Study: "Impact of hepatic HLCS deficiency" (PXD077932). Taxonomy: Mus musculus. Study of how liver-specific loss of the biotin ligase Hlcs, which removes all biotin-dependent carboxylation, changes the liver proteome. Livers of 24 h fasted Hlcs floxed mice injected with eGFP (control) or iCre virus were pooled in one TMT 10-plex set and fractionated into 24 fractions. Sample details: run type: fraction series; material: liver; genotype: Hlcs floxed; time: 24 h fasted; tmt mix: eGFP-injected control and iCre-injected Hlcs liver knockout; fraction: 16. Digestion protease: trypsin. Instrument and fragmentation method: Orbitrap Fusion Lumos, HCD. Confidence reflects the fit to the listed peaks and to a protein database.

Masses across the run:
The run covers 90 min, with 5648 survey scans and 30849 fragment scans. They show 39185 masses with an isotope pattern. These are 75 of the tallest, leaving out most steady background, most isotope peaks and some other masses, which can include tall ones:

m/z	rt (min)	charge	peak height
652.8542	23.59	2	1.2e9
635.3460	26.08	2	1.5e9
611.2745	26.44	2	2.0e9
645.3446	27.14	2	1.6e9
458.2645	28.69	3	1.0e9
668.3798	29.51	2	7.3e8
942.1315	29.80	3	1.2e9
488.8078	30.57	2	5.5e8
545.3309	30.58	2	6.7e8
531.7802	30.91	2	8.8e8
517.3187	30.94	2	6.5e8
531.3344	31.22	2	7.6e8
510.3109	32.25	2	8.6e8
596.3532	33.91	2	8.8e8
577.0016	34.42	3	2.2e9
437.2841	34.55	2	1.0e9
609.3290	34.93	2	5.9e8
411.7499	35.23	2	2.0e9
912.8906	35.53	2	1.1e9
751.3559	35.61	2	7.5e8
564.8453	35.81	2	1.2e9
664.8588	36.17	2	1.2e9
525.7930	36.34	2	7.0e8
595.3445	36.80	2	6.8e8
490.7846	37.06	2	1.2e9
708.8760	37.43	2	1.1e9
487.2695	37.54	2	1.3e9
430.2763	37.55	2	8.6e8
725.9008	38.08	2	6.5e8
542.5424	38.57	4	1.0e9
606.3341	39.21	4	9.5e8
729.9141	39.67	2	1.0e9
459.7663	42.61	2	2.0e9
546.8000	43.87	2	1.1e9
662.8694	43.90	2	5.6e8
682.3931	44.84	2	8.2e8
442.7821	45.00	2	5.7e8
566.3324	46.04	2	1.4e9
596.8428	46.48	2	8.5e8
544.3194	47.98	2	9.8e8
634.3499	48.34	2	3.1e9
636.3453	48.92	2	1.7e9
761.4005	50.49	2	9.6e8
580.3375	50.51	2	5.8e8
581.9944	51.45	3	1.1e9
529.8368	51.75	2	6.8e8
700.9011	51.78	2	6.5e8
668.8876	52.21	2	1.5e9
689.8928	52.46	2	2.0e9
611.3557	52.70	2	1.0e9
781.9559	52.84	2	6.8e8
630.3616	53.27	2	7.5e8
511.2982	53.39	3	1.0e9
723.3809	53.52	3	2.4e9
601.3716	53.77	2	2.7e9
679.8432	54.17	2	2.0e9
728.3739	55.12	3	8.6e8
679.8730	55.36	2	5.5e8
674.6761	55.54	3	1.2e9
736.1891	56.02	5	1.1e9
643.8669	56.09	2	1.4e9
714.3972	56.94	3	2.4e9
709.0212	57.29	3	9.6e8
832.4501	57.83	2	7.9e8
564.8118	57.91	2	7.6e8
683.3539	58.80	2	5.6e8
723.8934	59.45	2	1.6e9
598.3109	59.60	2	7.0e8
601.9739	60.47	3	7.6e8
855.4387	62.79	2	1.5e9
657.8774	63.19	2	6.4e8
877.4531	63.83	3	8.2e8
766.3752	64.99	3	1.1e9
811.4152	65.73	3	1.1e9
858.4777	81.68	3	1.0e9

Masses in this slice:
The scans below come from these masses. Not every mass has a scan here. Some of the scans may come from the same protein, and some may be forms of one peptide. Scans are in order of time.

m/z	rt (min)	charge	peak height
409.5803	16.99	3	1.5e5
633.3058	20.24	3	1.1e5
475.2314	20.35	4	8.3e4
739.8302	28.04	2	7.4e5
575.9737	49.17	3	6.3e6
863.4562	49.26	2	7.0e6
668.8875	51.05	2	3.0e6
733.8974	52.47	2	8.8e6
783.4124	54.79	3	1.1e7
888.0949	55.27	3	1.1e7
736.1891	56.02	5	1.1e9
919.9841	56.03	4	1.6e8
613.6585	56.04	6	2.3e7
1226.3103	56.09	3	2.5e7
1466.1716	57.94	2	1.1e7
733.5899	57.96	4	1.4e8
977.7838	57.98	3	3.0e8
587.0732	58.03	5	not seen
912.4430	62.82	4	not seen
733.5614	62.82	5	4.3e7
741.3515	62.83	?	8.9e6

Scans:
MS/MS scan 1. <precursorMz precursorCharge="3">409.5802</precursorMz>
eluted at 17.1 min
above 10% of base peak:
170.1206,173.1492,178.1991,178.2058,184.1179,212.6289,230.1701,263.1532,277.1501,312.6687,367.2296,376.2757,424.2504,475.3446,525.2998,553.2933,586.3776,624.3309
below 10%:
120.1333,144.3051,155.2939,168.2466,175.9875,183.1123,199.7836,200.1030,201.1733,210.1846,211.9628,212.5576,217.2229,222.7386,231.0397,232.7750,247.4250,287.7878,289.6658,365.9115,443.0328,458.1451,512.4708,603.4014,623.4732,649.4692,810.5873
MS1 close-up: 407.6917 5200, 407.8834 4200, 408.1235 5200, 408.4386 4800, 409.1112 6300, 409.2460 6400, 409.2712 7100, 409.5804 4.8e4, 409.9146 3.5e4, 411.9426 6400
Fragment annotation: {"376.2757": "y1", "553.2933": "b3", "230.1701": "cleaved tag", "184.1179": "b1++", "475.3446": "y2", "367.2296": "b1", "424.2504": "b2", "586.3776": "y3-NH3", "624.3309": "b4", "212.6289": "b2++", "312.6687": "b4++", "277.1501": "b3++", "525.2998": "a3", "200.1030": "int. AQ", "603.4014": "y3"}
Suggested sequence: (+229.16)-HGEAQVK(+229.16) (almost certain, 99%)

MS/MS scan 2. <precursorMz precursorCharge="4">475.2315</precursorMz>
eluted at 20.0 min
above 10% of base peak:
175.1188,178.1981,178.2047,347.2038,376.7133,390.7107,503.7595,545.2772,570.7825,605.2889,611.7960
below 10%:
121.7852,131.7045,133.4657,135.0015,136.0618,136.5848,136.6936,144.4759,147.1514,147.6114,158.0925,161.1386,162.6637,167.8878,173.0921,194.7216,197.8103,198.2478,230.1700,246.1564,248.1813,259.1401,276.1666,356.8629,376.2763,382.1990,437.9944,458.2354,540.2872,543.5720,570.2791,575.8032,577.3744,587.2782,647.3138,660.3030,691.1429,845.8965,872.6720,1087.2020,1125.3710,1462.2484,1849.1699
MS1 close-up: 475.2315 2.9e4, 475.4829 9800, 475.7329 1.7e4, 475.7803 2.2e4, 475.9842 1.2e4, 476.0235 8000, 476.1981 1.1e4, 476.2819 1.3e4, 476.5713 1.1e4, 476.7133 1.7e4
Fragment annotation: {"611.7960": "b8++", "175.1188": "y1", "503.7595": "b6++", "347.2038": "y3", "390.7107": "b4++", "605.2889": "y5", "545.2772": "b7-H2O++", "276.1666": "y2", "458.2354": "y4-H2O", "587.2782": "y5-H2O", "647.3138": "b9++", "259.1401": "y2-NH3", "158.0925": "y1-NH3", "230.1700": "cleaved tag", "382.1990": "b4-NH3++"}
Suggested sequence: (+229.16)-RPHC(+57.02)PETDAEEATR (almost certain, 99%)

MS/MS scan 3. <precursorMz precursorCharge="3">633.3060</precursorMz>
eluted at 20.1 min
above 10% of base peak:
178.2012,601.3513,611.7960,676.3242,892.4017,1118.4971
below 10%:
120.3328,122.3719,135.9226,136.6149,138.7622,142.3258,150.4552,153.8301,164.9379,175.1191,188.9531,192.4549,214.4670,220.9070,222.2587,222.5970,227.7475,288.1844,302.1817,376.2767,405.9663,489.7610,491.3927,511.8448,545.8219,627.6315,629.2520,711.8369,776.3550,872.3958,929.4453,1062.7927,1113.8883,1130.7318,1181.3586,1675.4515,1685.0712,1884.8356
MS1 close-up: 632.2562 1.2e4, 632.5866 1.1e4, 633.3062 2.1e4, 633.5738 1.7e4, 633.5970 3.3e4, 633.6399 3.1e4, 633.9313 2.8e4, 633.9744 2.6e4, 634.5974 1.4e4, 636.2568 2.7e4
Fragment annotation: {"1118.4971": "y10", "611.7960": "b8++", "892.4017": "y8", "676.3242": "y6", "776.3550": "b11++", "175.1191": "y1", "711.8369": "b10++", "627.6315": "precursor-NH3+++", "302.1817": "b3-NH3++"}
Suggested sequence: (+229.16)-RPHC(+57.02)PETDAEEATR (highly likely, 90%)

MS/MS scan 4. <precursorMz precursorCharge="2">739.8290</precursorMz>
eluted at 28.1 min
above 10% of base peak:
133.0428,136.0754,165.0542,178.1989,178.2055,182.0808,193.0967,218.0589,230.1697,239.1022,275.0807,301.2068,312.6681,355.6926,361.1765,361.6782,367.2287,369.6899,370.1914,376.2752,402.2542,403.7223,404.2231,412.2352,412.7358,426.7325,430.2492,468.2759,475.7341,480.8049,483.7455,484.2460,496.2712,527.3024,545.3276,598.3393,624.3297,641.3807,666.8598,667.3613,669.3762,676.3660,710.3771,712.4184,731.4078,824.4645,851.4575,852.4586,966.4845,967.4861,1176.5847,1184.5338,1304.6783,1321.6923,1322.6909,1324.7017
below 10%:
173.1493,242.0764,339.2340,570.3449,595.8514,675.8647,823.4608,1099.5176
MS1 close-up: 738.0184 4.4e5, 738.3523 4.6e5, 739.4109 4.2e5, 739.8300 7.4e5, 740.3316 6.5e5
Fragment annotation: {"230.1697": "cleaved tag", "367.2287": "b1", "182.0808": "y1", "496.2712": "b2", "966.4845": "b6", "239.1022": "y2", "624.3297": "b3", "136.0754": "Imm-Y", "483.7455": "b6++", "852.4586": "b5 iso1", "133.0428": "Imm-C(cam)", "851.4575": "b5", "468.2759": "a2", "823.4608": "a5", "339.2340": "a1"}
Suggested sequence: (+229.16)-HEQNIDC(+57.02)GGGY (almost certain, 99%)

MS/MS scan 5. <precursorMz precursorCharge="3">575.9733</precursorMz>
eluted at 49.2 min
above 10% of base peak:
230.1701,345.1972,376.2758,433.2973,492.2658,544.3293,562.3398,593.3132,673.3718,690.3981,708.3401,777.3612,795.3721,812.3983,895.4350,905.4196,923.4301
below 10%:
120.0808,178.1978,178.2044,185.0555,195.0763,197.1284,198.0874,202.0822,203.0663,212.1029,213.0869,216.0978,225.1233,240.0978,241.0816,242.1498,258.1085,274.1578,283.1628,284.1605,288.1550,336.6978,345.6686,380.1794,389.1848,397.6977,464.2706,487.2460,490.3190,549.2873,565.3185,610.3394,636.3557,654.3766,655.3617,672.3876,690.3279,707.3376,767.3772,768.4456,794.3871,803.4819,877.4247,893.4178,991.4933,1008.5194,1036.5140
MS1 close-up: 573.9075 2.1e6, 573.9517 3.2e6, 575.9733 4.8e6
Fragment annotation: {"708.3401": "b4", "433.2973": "y2", "562.3398": "y3", "923.4301": "b6", "690.3981": "y4", "795.3721": "b5", "673.3718": "y4-NH3", "593.3132": "b3", "895.4350": "a6", "492.2658": "b2", "777.3612": "b5-H2O", "230.1701": "cleaved tag", "905.4196": "b6-H2O", "376.2758": "y1", "345.1972": "b1", "544.3293": "y3-H2O", "336.6978": "y4-H2O++", "803.4819": "y5", "1036.5140": "b7", "672.3876": "y4-H2O", "767.3772": "a5", "464.2706": "a2", "242.1498": "int. QL", "565.3185": "a3", "216.0978": "int. SQ", "185.0555": "int. DS-H2O", "1008.5194": "a7", "258.1085": "int. QE", "690.3279": "b4-H2O", "120.0808": "Imm-F", "198.0874": "int. SQ-H2O", "240.0978": "int. QE-H2O", "203.0663": "int. DS"}
Suggested sequence: (+229.16)-DFTDSQLQEGK(+229.16) (almost certain, 99%)

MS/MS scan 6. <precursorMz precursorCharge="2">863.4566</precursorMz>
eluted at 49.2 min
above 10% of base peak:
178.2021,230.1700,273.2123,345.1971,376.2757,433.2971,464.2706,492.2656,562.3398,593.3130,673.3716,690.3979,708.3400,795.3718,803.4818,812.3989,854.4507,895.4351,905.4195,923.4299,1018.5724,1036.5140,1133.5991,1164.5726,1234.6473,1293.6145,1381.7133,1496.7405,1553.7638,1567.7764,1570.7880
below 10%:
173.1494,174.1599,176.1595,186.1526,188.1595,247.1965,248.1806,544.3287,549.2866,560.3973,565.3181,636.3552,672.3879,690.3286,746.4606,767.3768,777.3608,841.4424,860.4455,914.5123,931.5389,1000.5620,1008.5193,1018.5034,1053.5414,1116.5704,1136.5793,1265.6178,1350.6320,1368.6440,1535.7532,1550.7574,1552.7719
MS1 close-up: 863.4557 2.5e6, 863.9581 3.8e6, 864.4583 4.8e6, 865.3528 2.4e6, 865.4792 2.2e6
Same neutral mass as scan 5, in a different charge state and at about the same time. Shared peaks include scan 5's b5, b6, b7, y1, y2, y3, y4 and y5.
Fragment annotation: {"708.3400": "b4", "230.1700": "cleaved tag", "923.4299": "b6", "433.2971": "y2", "345.1971": "b1", "1018.5724": "y7", "1036.5140": "b7", "690.3979": "y4", "803.4818": "y5", "1164.5726": "b8", "562.3398": "y3", "795.3718": "b5", "895.4351": "a6", "492.2656": "b2", "1293.6145": "b9", "376.2757": "y1", "1381.7133": "y10", "464.2706": "a2", "905.4195": "b6-H2O", "1234.6473": "y9", "854.4507": "precursor-H2O++", "1133.5991": "y8", "593.3130": "b3", "673.3716": "y4-NH3", "931.5389": "y6", "1008.5193": "a7", "1136.5793": "a8", "777.3608": "b5-H2O", "1350.6320": "b10", "672.3879": "y4-H2O", "914.5123": "y6-NH3", "767.3768": "a5", "544.3287": "y3-H2O", "690.3286": "b4-H2O", "565.3181": "a3", "1265.6178": "a9", "1000.5620": "y7-H2O", "1116.5704": "y8-NH3", "1018.5034": "b7-H2O"}
Suggested sequence: (+229.16)-DFTDSQLQEGK(+229.16) (almost certain, 99%)

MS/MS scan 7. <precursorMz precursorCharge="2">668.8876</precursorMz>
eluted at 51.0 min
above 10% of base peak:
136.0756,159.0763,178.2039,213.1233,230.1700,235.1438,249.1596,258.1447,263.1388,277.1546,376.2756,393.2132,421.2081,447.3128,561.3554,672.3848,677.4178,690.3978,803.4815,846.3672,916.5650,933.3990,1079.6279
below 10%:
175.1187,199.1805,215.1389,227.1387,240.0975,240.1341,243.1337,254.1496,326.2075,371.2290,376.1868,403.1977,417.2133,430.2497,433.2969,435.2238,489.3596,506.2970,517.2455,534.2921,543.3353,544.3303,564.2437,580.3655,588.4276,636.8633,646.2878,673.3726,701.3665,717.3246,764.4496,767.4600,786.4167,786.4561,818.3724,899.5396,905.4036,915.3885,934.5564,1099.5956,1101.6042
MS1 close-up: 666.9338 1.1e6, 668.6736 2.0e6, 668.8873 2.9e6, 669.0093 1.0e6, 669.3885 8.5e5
Fragment annotation: {"803.4815": "y5", "690.3978": "y4", "258.1447": "b3", "561.3554": "y3", "376.2756": "y1", "136.0756": "Imm-Y", "230.1700": "cleaved tag", "447.3128": "y2", "916.5650": "y6", "249.1596": "int. YI-CO", "421.2081": "b4", "159.0763": "b2", "672.3848": "y4-H2O", "235.1438": "int. VY-CO", "1079.6279": "y7", "277.1546": "int. YI", "263.1388": "int. VY", "393.2132": "a4", "673.3726": "y4-NH3", "534.2921": "b5", "544.3303": "y3-NH3", "240.1341": "b3-H2O", "243.1337": "int. IE", "786.4561": "y5-NH3", "899.5396": "y6-NH3", "506.2970": "a5", "403.1977": "b4-H2O", "215.1389": "int. IE-CO"}
Suggested sequence: SAVYIIENAK(+229.16) (almost certain, 99%)

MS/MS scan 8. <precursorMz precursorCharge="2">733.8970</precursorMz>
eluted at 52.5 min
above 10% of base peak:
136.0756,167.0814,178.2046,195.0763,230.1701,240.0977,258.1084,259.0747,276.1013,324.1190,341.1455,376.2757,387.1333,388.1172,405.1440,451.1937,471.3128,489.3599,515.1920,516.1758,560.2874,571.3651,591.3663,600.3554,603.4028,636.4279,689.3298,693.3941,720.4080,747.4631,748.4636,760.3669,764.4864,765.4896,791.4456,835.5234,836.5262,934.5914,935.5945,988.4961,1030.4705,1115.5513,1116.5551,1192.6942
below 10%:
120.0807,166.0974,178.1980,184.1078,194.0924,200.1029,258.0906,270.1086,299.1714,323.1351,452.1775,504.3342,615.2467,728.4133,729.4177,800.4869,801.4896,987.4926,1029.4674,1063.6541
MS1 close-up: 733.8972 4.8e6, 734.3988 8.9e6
Fragment annotation: {"376.2757": "y1", "835.5234": "y5", "230.1701": "cleaved tag", "489.3599": "y2", "636.4279": "y3", "259.0747": "b2-NH3", "405.1440": "b3", "764.4864": "y4", "388.1172": "b3-NH3", "516.1758": "b4-NH3", "934.5914": "y6", "747.4631": "y4-NH3", "387.1333": "b3-H2O", "276.1013": "b2", "515.1920": "b4-H2O", "341.1455": "b3-CH4SO", "258.0906": "b2-H2O", "120.0807": "Imm-F", "615.2467": "b5-NH3", "299.1714": "int. QVA"}
Suggested sequence: QM(+15.99)EQVAQFLK(+229.16) (almost certain, 99%)

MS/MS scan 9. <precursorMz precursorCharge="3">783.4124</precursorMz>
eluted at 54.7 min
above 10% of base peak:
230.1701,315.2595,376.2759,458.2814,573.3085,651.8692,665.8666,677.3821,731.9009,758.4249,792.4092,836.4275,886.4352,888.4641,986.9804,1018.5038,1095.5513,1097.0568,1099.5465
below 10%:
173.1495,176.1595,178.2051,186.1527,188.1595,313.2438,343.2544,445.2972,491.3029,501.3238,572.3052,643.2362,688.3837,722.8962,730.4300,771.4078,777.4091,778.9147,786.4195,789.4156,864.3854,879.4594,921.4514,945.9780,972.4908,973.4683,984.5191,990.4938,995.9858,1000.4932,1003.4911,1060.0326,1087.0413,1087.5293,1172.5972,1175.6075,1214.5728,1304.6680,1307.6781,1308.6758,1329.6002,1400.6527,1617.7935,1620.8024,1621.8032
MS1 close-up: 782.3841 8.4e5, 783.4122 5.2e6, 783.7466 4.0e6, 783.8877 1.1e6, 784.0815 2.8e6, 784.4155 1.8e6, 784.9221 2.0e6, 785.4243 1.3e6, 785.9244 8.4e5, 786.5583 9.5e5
Fragment annotation: {"573.3085": "b3", "230.1701": "cleaved tag", "888.4641": "y11++", "1018.5038": "y6", "376.2759": "y1", "731.9009": "y8++", "677.3821": "y3", "886.4352": "b6", "458.2814": "b2", "836.4275": "b11++", "986.9804": "b13++", "758.4249": "int. PTDSK(+229.16)", "792.4092": "y4", "665.8666": "b8++", "315.2595": "a1", "343.2544": "b1", "945.9780": "y12++", "491.3029": "y2", "1003.4911": "y13++", "445.2972": "int. SK(+229.16)", "777.4091": "precursor-H2O+++", "921.4514": "y5", "973.4683": "b7", "1000.4932": "y6-H2O", "879.4594": "y11-H2O++", "688.3837": "y7++", "778.9147": "b10++", "771.4078": "b5", "789.4156": "y9++", "643.2362": "int. PEDWD", "722.8962": "y8-H2O++"}
Suggested sequence: (+229.16)-IDDPTDSK(+229.16)PEDWDK(+229.16) (almost certain, 99%)

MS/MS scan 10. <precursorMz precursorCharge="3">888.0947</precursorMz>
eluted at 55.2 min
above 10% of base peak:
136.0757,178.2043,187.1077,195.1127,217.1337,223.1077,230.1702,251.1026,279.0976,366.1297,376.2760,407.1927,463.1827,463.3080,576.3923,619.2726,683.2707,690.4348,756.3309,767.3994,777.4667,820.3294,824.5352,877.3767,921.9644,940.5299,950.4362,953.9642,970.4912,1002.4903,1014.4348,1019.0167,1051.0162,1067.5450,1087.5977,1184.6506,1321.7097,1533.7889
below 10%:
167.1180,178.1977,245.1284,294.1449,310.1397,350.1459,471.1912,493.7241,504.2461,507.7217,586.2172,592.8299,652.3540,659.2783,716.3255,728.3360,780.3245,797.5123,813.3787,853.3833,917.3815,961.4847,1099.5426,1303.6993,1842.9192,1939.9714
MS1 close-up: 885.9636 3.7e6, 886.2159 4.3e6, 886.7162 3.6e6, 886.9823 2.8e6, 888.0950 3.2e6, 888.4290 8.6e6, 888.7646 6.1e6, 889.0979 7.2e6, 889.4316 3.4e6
Fragment annotation: {"1184.6506": "y8", "366.1297": "b3", "223.1077": "a2", "970.4912": "y15-CH4SO++", "463.3080": "y2", "777.4667": "y5", "940.5299": "y6", "251.1026": "b2", "1019.0167": "y16-CH4SO++", "921.9644": "y14-CH4SO++", "1321.7097": "y9", "1533.7889": "y11", "1087.5977": "y7", "1002.4903": "y15++", "690.4348": "y4", "230.1702": "cleaved tag", "376.2760": "y1", "576.3923": "y3", "279.0976": "int. YD", "767.3994": "y11++", "1067.5450": "y17-CH4SO++", "683.2707": "int. PPM(+15.99)EPD", "195.1127": "int. PP", "953.9642": "y14++", "217.1337": "int. PF-CO", "136.0757": "Imm-Y", "1051.0162": "y16++", "245.1284": "int. PF", "1303.6993": "y9-H2O", "350.1459": "int. PDH", "167.1180": "int. PP-CO", "1842.9192": "y14-CH4SO", "592.8299": "y8++", "1939.9714": "y15-CH4SO", "1099.5426": "y17++", "471.1912": "int. PPM(+15.99)E", "586.2172": "int. PM(+15.99)EPD", "652.3540": "y9-H2O++"}
Suggested sequence: SYDVPPPPM(+15.99)EPDHPFYSNISK(+229.16) (highly likely, 95%)

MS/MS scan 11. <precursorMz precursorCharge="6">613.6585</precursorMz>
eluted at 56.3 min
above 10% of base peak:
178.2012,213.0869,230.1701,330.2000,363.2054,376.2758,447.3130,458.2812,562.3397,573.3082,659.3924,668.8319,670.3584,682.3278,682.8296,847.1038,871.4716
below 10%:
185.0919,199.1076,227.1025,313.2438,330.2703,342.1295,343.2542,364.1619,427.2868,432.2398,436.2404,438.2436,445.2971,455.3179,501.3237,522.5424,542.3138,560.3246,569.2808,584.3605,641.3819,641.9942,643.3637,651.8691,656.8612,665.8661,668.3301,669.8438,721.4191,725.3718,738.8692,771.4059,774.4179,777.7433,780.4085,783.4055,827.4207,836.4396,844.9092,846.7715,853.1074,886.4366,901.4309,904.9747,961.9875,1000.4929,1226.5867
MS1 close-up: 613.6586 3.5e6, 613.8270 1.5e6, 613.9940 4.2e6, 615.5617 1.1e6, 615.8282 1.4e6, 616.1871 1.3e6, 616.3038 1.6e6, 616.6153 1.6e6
Against scan 9, the neutral mass is about 1328.69 Da heavier. Recurring here: scan 9's b1, b2, b3, b5, b6, b8++ and y1.
Fragment annotation: {"573.3082": "b3", "659.3924": "y4", "230.1701": "cleaved tag", "447.3130": "y2", "871.4716": "y6", "376.2758": "y1", "330.2000": "y4++", "458.2812": "b2", "562.3397": "y3", "213.0869": "int. DP", "670.3584": "b4", "771.4059": "b5", "1000.4929": "int. PEDWDK(+229.16)", "542.3138": "int. DSK(+229.16)-H2O", "665.8661": "b8++", "560.3246": "int. DSK(+229.16)", "427.2868": "int. SK(+229.16)-H2O", "185.0919": "int. DP-CO", "656.8612": "b8-H2O++", "774.4179": "y5", "641.3819": "y4-H2O", "342.1295": "int. PED", "455.3179": "int. K(+229.16)P", "445.2971": "int. SK(+229.16)", "364.1619": "int. PEH", "199.1076": "int. PT", "343.2542": "b1", "227.1025": "int. PE", "827.4207": "b11-H2O++", "584.3605": "int. K(+229.16)PE", "721.4191": "int. K(+229.16)PEH", "436.2404": "y6++", "886.4366": "b6"}
Suggested sequence: (+229.16)-IDDPTDSK(+229.16)PEDWDK(+229.16)PEHIPDPDAK(+229.16) (almost certain, 99%)

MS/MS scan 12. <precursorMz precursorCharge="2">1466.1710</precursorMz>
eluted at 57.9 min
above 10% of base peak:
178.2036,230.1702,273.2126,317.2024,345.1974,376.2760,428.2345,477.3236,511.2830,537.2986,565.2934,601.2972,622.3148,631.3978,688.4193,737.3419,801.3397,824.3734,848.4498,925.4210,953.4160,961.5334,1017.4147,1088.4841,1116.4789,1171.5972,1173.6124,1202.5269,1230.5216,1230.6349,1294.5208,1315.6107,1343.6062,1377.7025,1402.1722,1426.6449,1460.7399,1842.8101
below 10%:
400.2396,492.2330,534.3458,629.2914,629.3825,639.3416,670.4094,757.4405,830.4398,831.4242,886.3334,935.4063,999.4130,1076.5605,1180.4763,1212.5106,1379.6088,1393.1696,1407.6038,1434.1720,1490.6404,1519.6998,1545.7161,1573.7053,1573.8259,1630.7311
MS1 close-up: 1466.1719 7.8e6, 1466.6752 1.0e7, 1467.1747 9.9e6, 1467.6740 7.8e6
Fragment annotation: {"688.4193": "y5", "737.3419": "b5-CH4SO", "631.3978": "y4", "1230.5216": "b9-CH4SO", "848.4498": "y6", "961.5334": "y7", "1230.6349": "y10", "230.1702": "cleaved tag", "376.2760": "y1", "953.4160": "b7-CH4SO", "1460.7399": "y12-CH4SO", "345.1974": "b1", "1173.6124": "y9", "1377.7025": "y11", "1343.6062": "b10-CH4SO", "565.2934": "b3-CH4SO", "1116.4789": "b8-CH4SO", "801.3397": "b5", "428.2345": "b2-CH4SO", "1294.5208": "b9", "317.2024": "a1", "477.3236": "y2", "1017.4147": "b7", "622.3148": "b4-CH4SO", "824.3734": "b6-CH4SO", "601.2972": "a3", "492.2330": "b2", "1490.6404": "b11-CH4SO", "1407.6038": "b10", "999.4130": "b7-H2O", "629.2914": "b3", "1434.1720": "precursor-CH4SO++", "1379.6088": "a10", "1573.8259": "y13-CH4SO", "534.3458": "y3", "1180.4763": "b8", "670.4094": "y5-H2O", "1076.5605": "y8", "830.4398": "y6-H2O", "831.4242": "y6-NH3"}
Suggested sequence: (+229.16)-DM(+15.99)HGDSEYNIM(+15.99)FGPDIC(+57.02)GPGTK(+229.16) (almost certain, 99%)

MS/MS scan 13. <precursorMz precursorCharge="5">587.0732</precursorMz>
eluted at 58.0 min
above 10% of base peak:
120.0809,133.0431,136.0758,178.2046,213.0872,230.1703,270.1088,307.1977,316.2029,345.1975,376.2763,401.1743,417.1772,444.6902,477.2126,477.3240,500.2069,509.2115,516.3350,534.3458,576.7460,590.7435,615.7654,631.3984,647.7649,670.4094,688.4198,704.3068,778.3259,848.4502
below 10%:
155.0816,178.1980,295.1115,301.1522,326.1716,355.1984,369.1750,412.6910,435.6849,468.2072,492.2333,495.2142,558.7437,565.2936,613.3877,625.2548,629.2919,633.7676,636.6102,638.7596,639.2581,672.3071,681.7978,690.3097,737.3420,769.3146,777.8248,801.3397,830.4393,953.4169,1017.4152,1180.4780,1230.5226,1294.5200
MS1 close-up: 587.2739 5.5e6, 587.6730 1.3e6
The same neutral mass as scan 12, at another charge and at about the same time. Recurring here: that scan's b8, b9, y1, y2, y3, y4, y5 and y6.
Fragment annotation: {"647.7649": "b9++", "534.3458": "y3", "509.2115": "b7++", "631.3984": "y4", "688.4198": "y5", "376.2763": "y1", "590.7435": "b8++", "213.0872": "int. PD", "704.3068": "b10++", "477.3240": "y2", "270.1088": "int. GPD", "848.4502": "y6", "316.2029": "y4++", "500.2069": "b7-H2O++", "120.0809": "Imm-F", "136.0758": "Imm-Y", "401.1743": "b5++", "516.3350": "y3-H2O", "307.1977": "y4-H2O++", "670.4094": "y5-H2O", "230.1703": "cleaved tag", "444.6902": "b6++", "778.3259": "b11++ iso1", "345.1975": "b1", "133.0431": "Imm-C(cam)", "417.1772": "int. FGPD", "1017.4152": "b7", "777.8248": "b11++", "155.0816": "int. GP", "629.2919": "b3", "830.4393": "y6-H2O", "801.3397": "b5", "613.3877": "y4-H2O", "435.6849": "b6-H2O++", "1294.5200": "b9", "639.2581": "b9-NH3++", "1180.4780": "b8", "295.1115": "int. M(+15.99)F", "737.3420": "b5-CH4SO", "565.2936": "b3-CH4SO", "953.4169": "b7-CH4SO", "638.7596": "b9-H2O++", "326.1716": "int. PDI", "492.2333": "b2", "1230.5226": "b9-CH4SO", "769.3146": "b11-NH3++"}
Suggested sequence: (+229.16)-DM(+15.99)HGDSEYNIM(+15.99)FGPDIC(+57.02)GPGTK(+229.16) (almost certain, 99%)

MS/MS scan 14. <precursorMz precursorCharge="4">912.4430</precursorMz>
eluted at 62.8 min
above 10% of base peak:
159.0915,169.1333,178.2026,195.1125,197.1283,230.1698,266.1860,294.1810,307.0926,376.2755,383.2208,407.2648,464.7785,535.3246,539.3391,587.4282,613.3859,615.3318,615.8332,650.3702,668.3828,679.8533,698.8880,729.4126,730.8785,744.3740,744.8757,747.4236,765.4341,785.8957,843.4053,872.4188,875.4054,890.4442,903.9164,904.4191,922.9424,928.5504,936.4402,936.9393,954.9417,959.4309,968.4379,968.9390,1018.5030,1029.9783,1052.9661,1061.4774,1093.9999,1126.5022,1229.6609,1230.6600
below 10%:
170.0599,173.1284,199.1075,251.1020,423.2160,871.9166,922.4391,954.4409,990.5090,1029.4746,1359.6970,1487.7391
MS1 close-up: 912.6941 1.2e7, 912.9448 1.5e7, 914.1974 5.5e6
Fragment annotation: {"765.4341": "y4", "968.9390": "b12++ iso1", "230.1698": "cleaved tag", "539.3391": "y2", "615.8332": "b6++ iso1", "587.4282": "b1", "968.4379": "b12++", "159.0915": "Imm-W", "928.5504": "b4", "615.3318": "b6++", "294.1810": "int. PPV", "376.2755": "y1", "650.3702": "y3-H2O", "875.4054": "b10++", "744.8757": "b8++ iso1", "464.7785": "b4++", "407.2648": "b3++", "169.1333": "int. PV-CO", "679.8533": "b7++", "744.3740": "b8++", "747.4236": "y4-H2O", "1230.6600": "b6 iso1", "535.3246": "int. PPVIQ", "904.4191": "b11++ iso1", "959.4309": "b12-H2O++", "1229.6609": "b6", "195.1125": "int. PP", "197.1283": "int. PV", "1052.9661": "b13-NH3++", "668.3828": "y3", "1061.4774": "b13++", "383.2208": "y4++", "903.9164": "b11++", "698.8880": "y10++", "423.2160": "y5-NH3++", "990.5090": "y6", "1487.7391": "b8"}
Suggested sequence: (+229.16)-K(+229.16)PEDWDEEM(+15.99)DGEWEPPVIQN(-17.03)PEYK(+229.16) (about even, 60%); alternatively (+229.16)-K(+229.16)PEDWDEEM(+15.99)DGEWEPPVIQ(-17.03)NPEYK(+229.16) (less likely, 15%)

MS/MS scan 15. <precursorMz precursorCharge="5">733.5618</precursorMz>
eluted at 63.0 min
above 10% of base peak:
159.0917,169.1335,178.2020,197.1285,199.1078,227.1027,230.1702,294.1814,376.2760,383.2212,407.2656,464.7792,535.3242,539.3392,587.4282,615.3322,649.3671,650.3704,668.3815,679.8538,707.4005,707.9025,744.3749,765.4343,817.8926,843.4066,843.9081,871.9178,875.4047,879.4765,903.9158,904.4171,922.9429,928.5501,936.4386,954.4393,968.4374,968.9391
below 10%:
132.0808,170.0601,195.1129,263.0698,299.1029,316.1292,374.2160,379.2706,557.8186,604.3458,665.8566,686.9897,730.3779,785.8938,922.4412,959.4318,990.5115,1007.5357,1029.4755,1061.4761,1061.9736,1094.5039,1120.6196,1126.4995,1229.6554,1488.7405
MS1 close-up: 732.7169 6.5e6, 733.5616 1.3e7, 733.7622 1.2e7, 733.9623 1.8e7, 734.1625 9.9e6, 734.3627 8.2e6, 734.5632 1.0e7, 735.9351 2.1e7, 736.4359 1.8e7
Fragment annotation: {"765.4343": "y4", "539.3392": "y2", "615.3322": "b6++", "159.0917": "Imm-W", "968.9391": "b12++ iso1", "707.9025": "y10++ iso1", "744.3749": "b8++", "707.4005": "y10++", "376.2760": "y1", "464.7792": "b4++", "679.8538": "b7++", "587.4282": "b1", "668.3815": "y3", "407.2656": "b3++", "294.1814": "int. PPV", "968.4374": "b12++", "650.3704": "y3-H2O", "230.1702": "cleaved tag", "535.3242": "int. PPVIQ", "879.4765": "y5", "875.4047": "b10++", "649.3671": "int. PPVIQN", "904.4171": "b11++ iso1", "928.5501": "b4", "169.1335": "int. PV-CO", "383.2212": "y4++", "903.9158": "b11++", "197.1285": "int. PV", "817.8926": "b9++", "227.1027": "int. PE", "199.1078": "int. PE-CO", "1007.5357": "y6", "1229.6554": "b6", "1061.9736": "b13++ iso1", "990.5115": "y6-NH3", "316.1292": "int. EW", "1120.6196": "y7", "374.2160": "y4-H2O++", "195.1129": "int. PP", "557.8186": "b5++", "263.0698": "int. M(+15.99)D", "959.4318": "b12-H2O++", "1061.4761": "b13++"}
Suggested sequence: (+229.16)-K(+229.16)PEDWDEEM(+15.99)DGEWEPPVIQNPEYK(+229.16) (almost certain, 99%)

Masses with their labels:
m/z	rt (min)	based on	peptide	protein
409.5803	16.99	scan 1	(+229.16)-HGEAQVK(+229.16)	Pgam1
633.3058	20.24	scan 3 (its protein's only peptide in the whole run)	(+229.16)-RPHC(+57.02)PETDAEEATR	Gtf3c1 (rests on one peptide)
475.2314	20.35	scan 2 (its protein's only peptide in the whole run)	(+229.16)-RPHC(+57.02)PETDAEEATR	Gtf3c1 (rests on one peptide)
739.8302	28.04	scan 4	(+229.16)-HEQNIDC(+57.02)GGGY	Calr
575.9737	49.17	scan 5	(+229.16)-DFTDSQLQEGK(+229.16)	Tagln
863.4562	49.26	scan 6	(+229.16)-DFTDSQLQEGK(+229.16)	Tagln
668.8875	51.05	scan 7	SAVYIIENAK(+229.16)	Atp11c
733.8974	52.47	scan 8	QM(+15.99)EQVAQFLK(+229.16)	Tagln
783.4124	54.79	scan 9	(+229.16)-IDDPTDSK(+229.16)PEDWDK(+229.16)	Calr
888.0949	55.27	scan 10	SYDVPPPPM(+15.99)EPDHPFYSNISK(+229.16)	Pgam1
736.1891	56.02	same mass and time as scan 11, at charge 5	(+229.16)-IDDPTDSK(+229.16)PEDWDK(+229.16)PEHIPDPDAK(+229.16)	Calr
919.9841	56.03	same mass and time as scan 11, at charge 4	(+229.16)-IDDPTDSK(+229.16)PEDWDK(+229.16)PEHIPDPDAK(+229.16)	Calr
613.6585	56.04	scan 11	(+229.16)-IDDPTDSK(+229.16)PEDWDK(+229.16)PEHIPDPDAK(+229.16)	Calr
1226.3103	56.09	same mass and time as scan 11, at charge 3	(+229.16)-IDDPTDSK(+229.16)PEDWDK(+229.16)PEHIPDPDAK(+229.16)	Calr
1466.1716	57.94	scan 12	(+229.16)-DM(+15.99)HGDSEYNIM(+15.99)FGPDIC(+57.02)GPGTK(+229.16)	Calr
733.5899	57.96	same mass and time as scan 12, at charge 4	(+229.16)-DM(+15.99)HGDSEYNIM(+15.99)FGPDIC(+57.02)GPGTK(+229.16)	Calr
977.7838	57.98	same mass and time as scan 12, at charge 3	(+229.16)-DM(+15.99)HGDSEYNIM(+15.99)FGPDIC(+57.02)GPGTK(+229.16)	Calr
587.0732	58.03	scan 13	(+229.16)-DM(+15.99)HGDSEYNIM(+15.99)FGPDIC(+57.02)GPGTK(+229.16)	Calr
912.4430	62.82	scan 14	(+229.16)-K(+229.16)PEDWDEEM(+15.99)DGEWEPPVIQN(-17.03)PEYK(+229.16) (uncertain)	Calr, if the peptide is right
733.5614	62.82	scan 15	(+229.16)-K(+229.16)PEDWDEEM(+15.99)DGEWEPPVIQNPEYK(+229.16)	Calr
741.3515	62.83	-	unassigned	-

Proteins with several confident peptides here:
- Scans 1 and 10: 2 peptides of Phosphoglycerate mutase 1 (Pgam1, Q9DBJ1). These scans cover residues 107-113 and 118-138 of its 254 residues.
- Scans 4, 9, 11, 12, 13 and 15: 5 peptides of Calreticulin (Calr, P14211). These scans cover residues 99-109, 121-142 and 225-272 of its 416 residues. Scan 14 may belong here too.
- Scans 5, 6 and 8: 2 peptides of Transgelin (Tagln, P37804). These scans cover residues 90-99 and 162-172 of its 201 residues.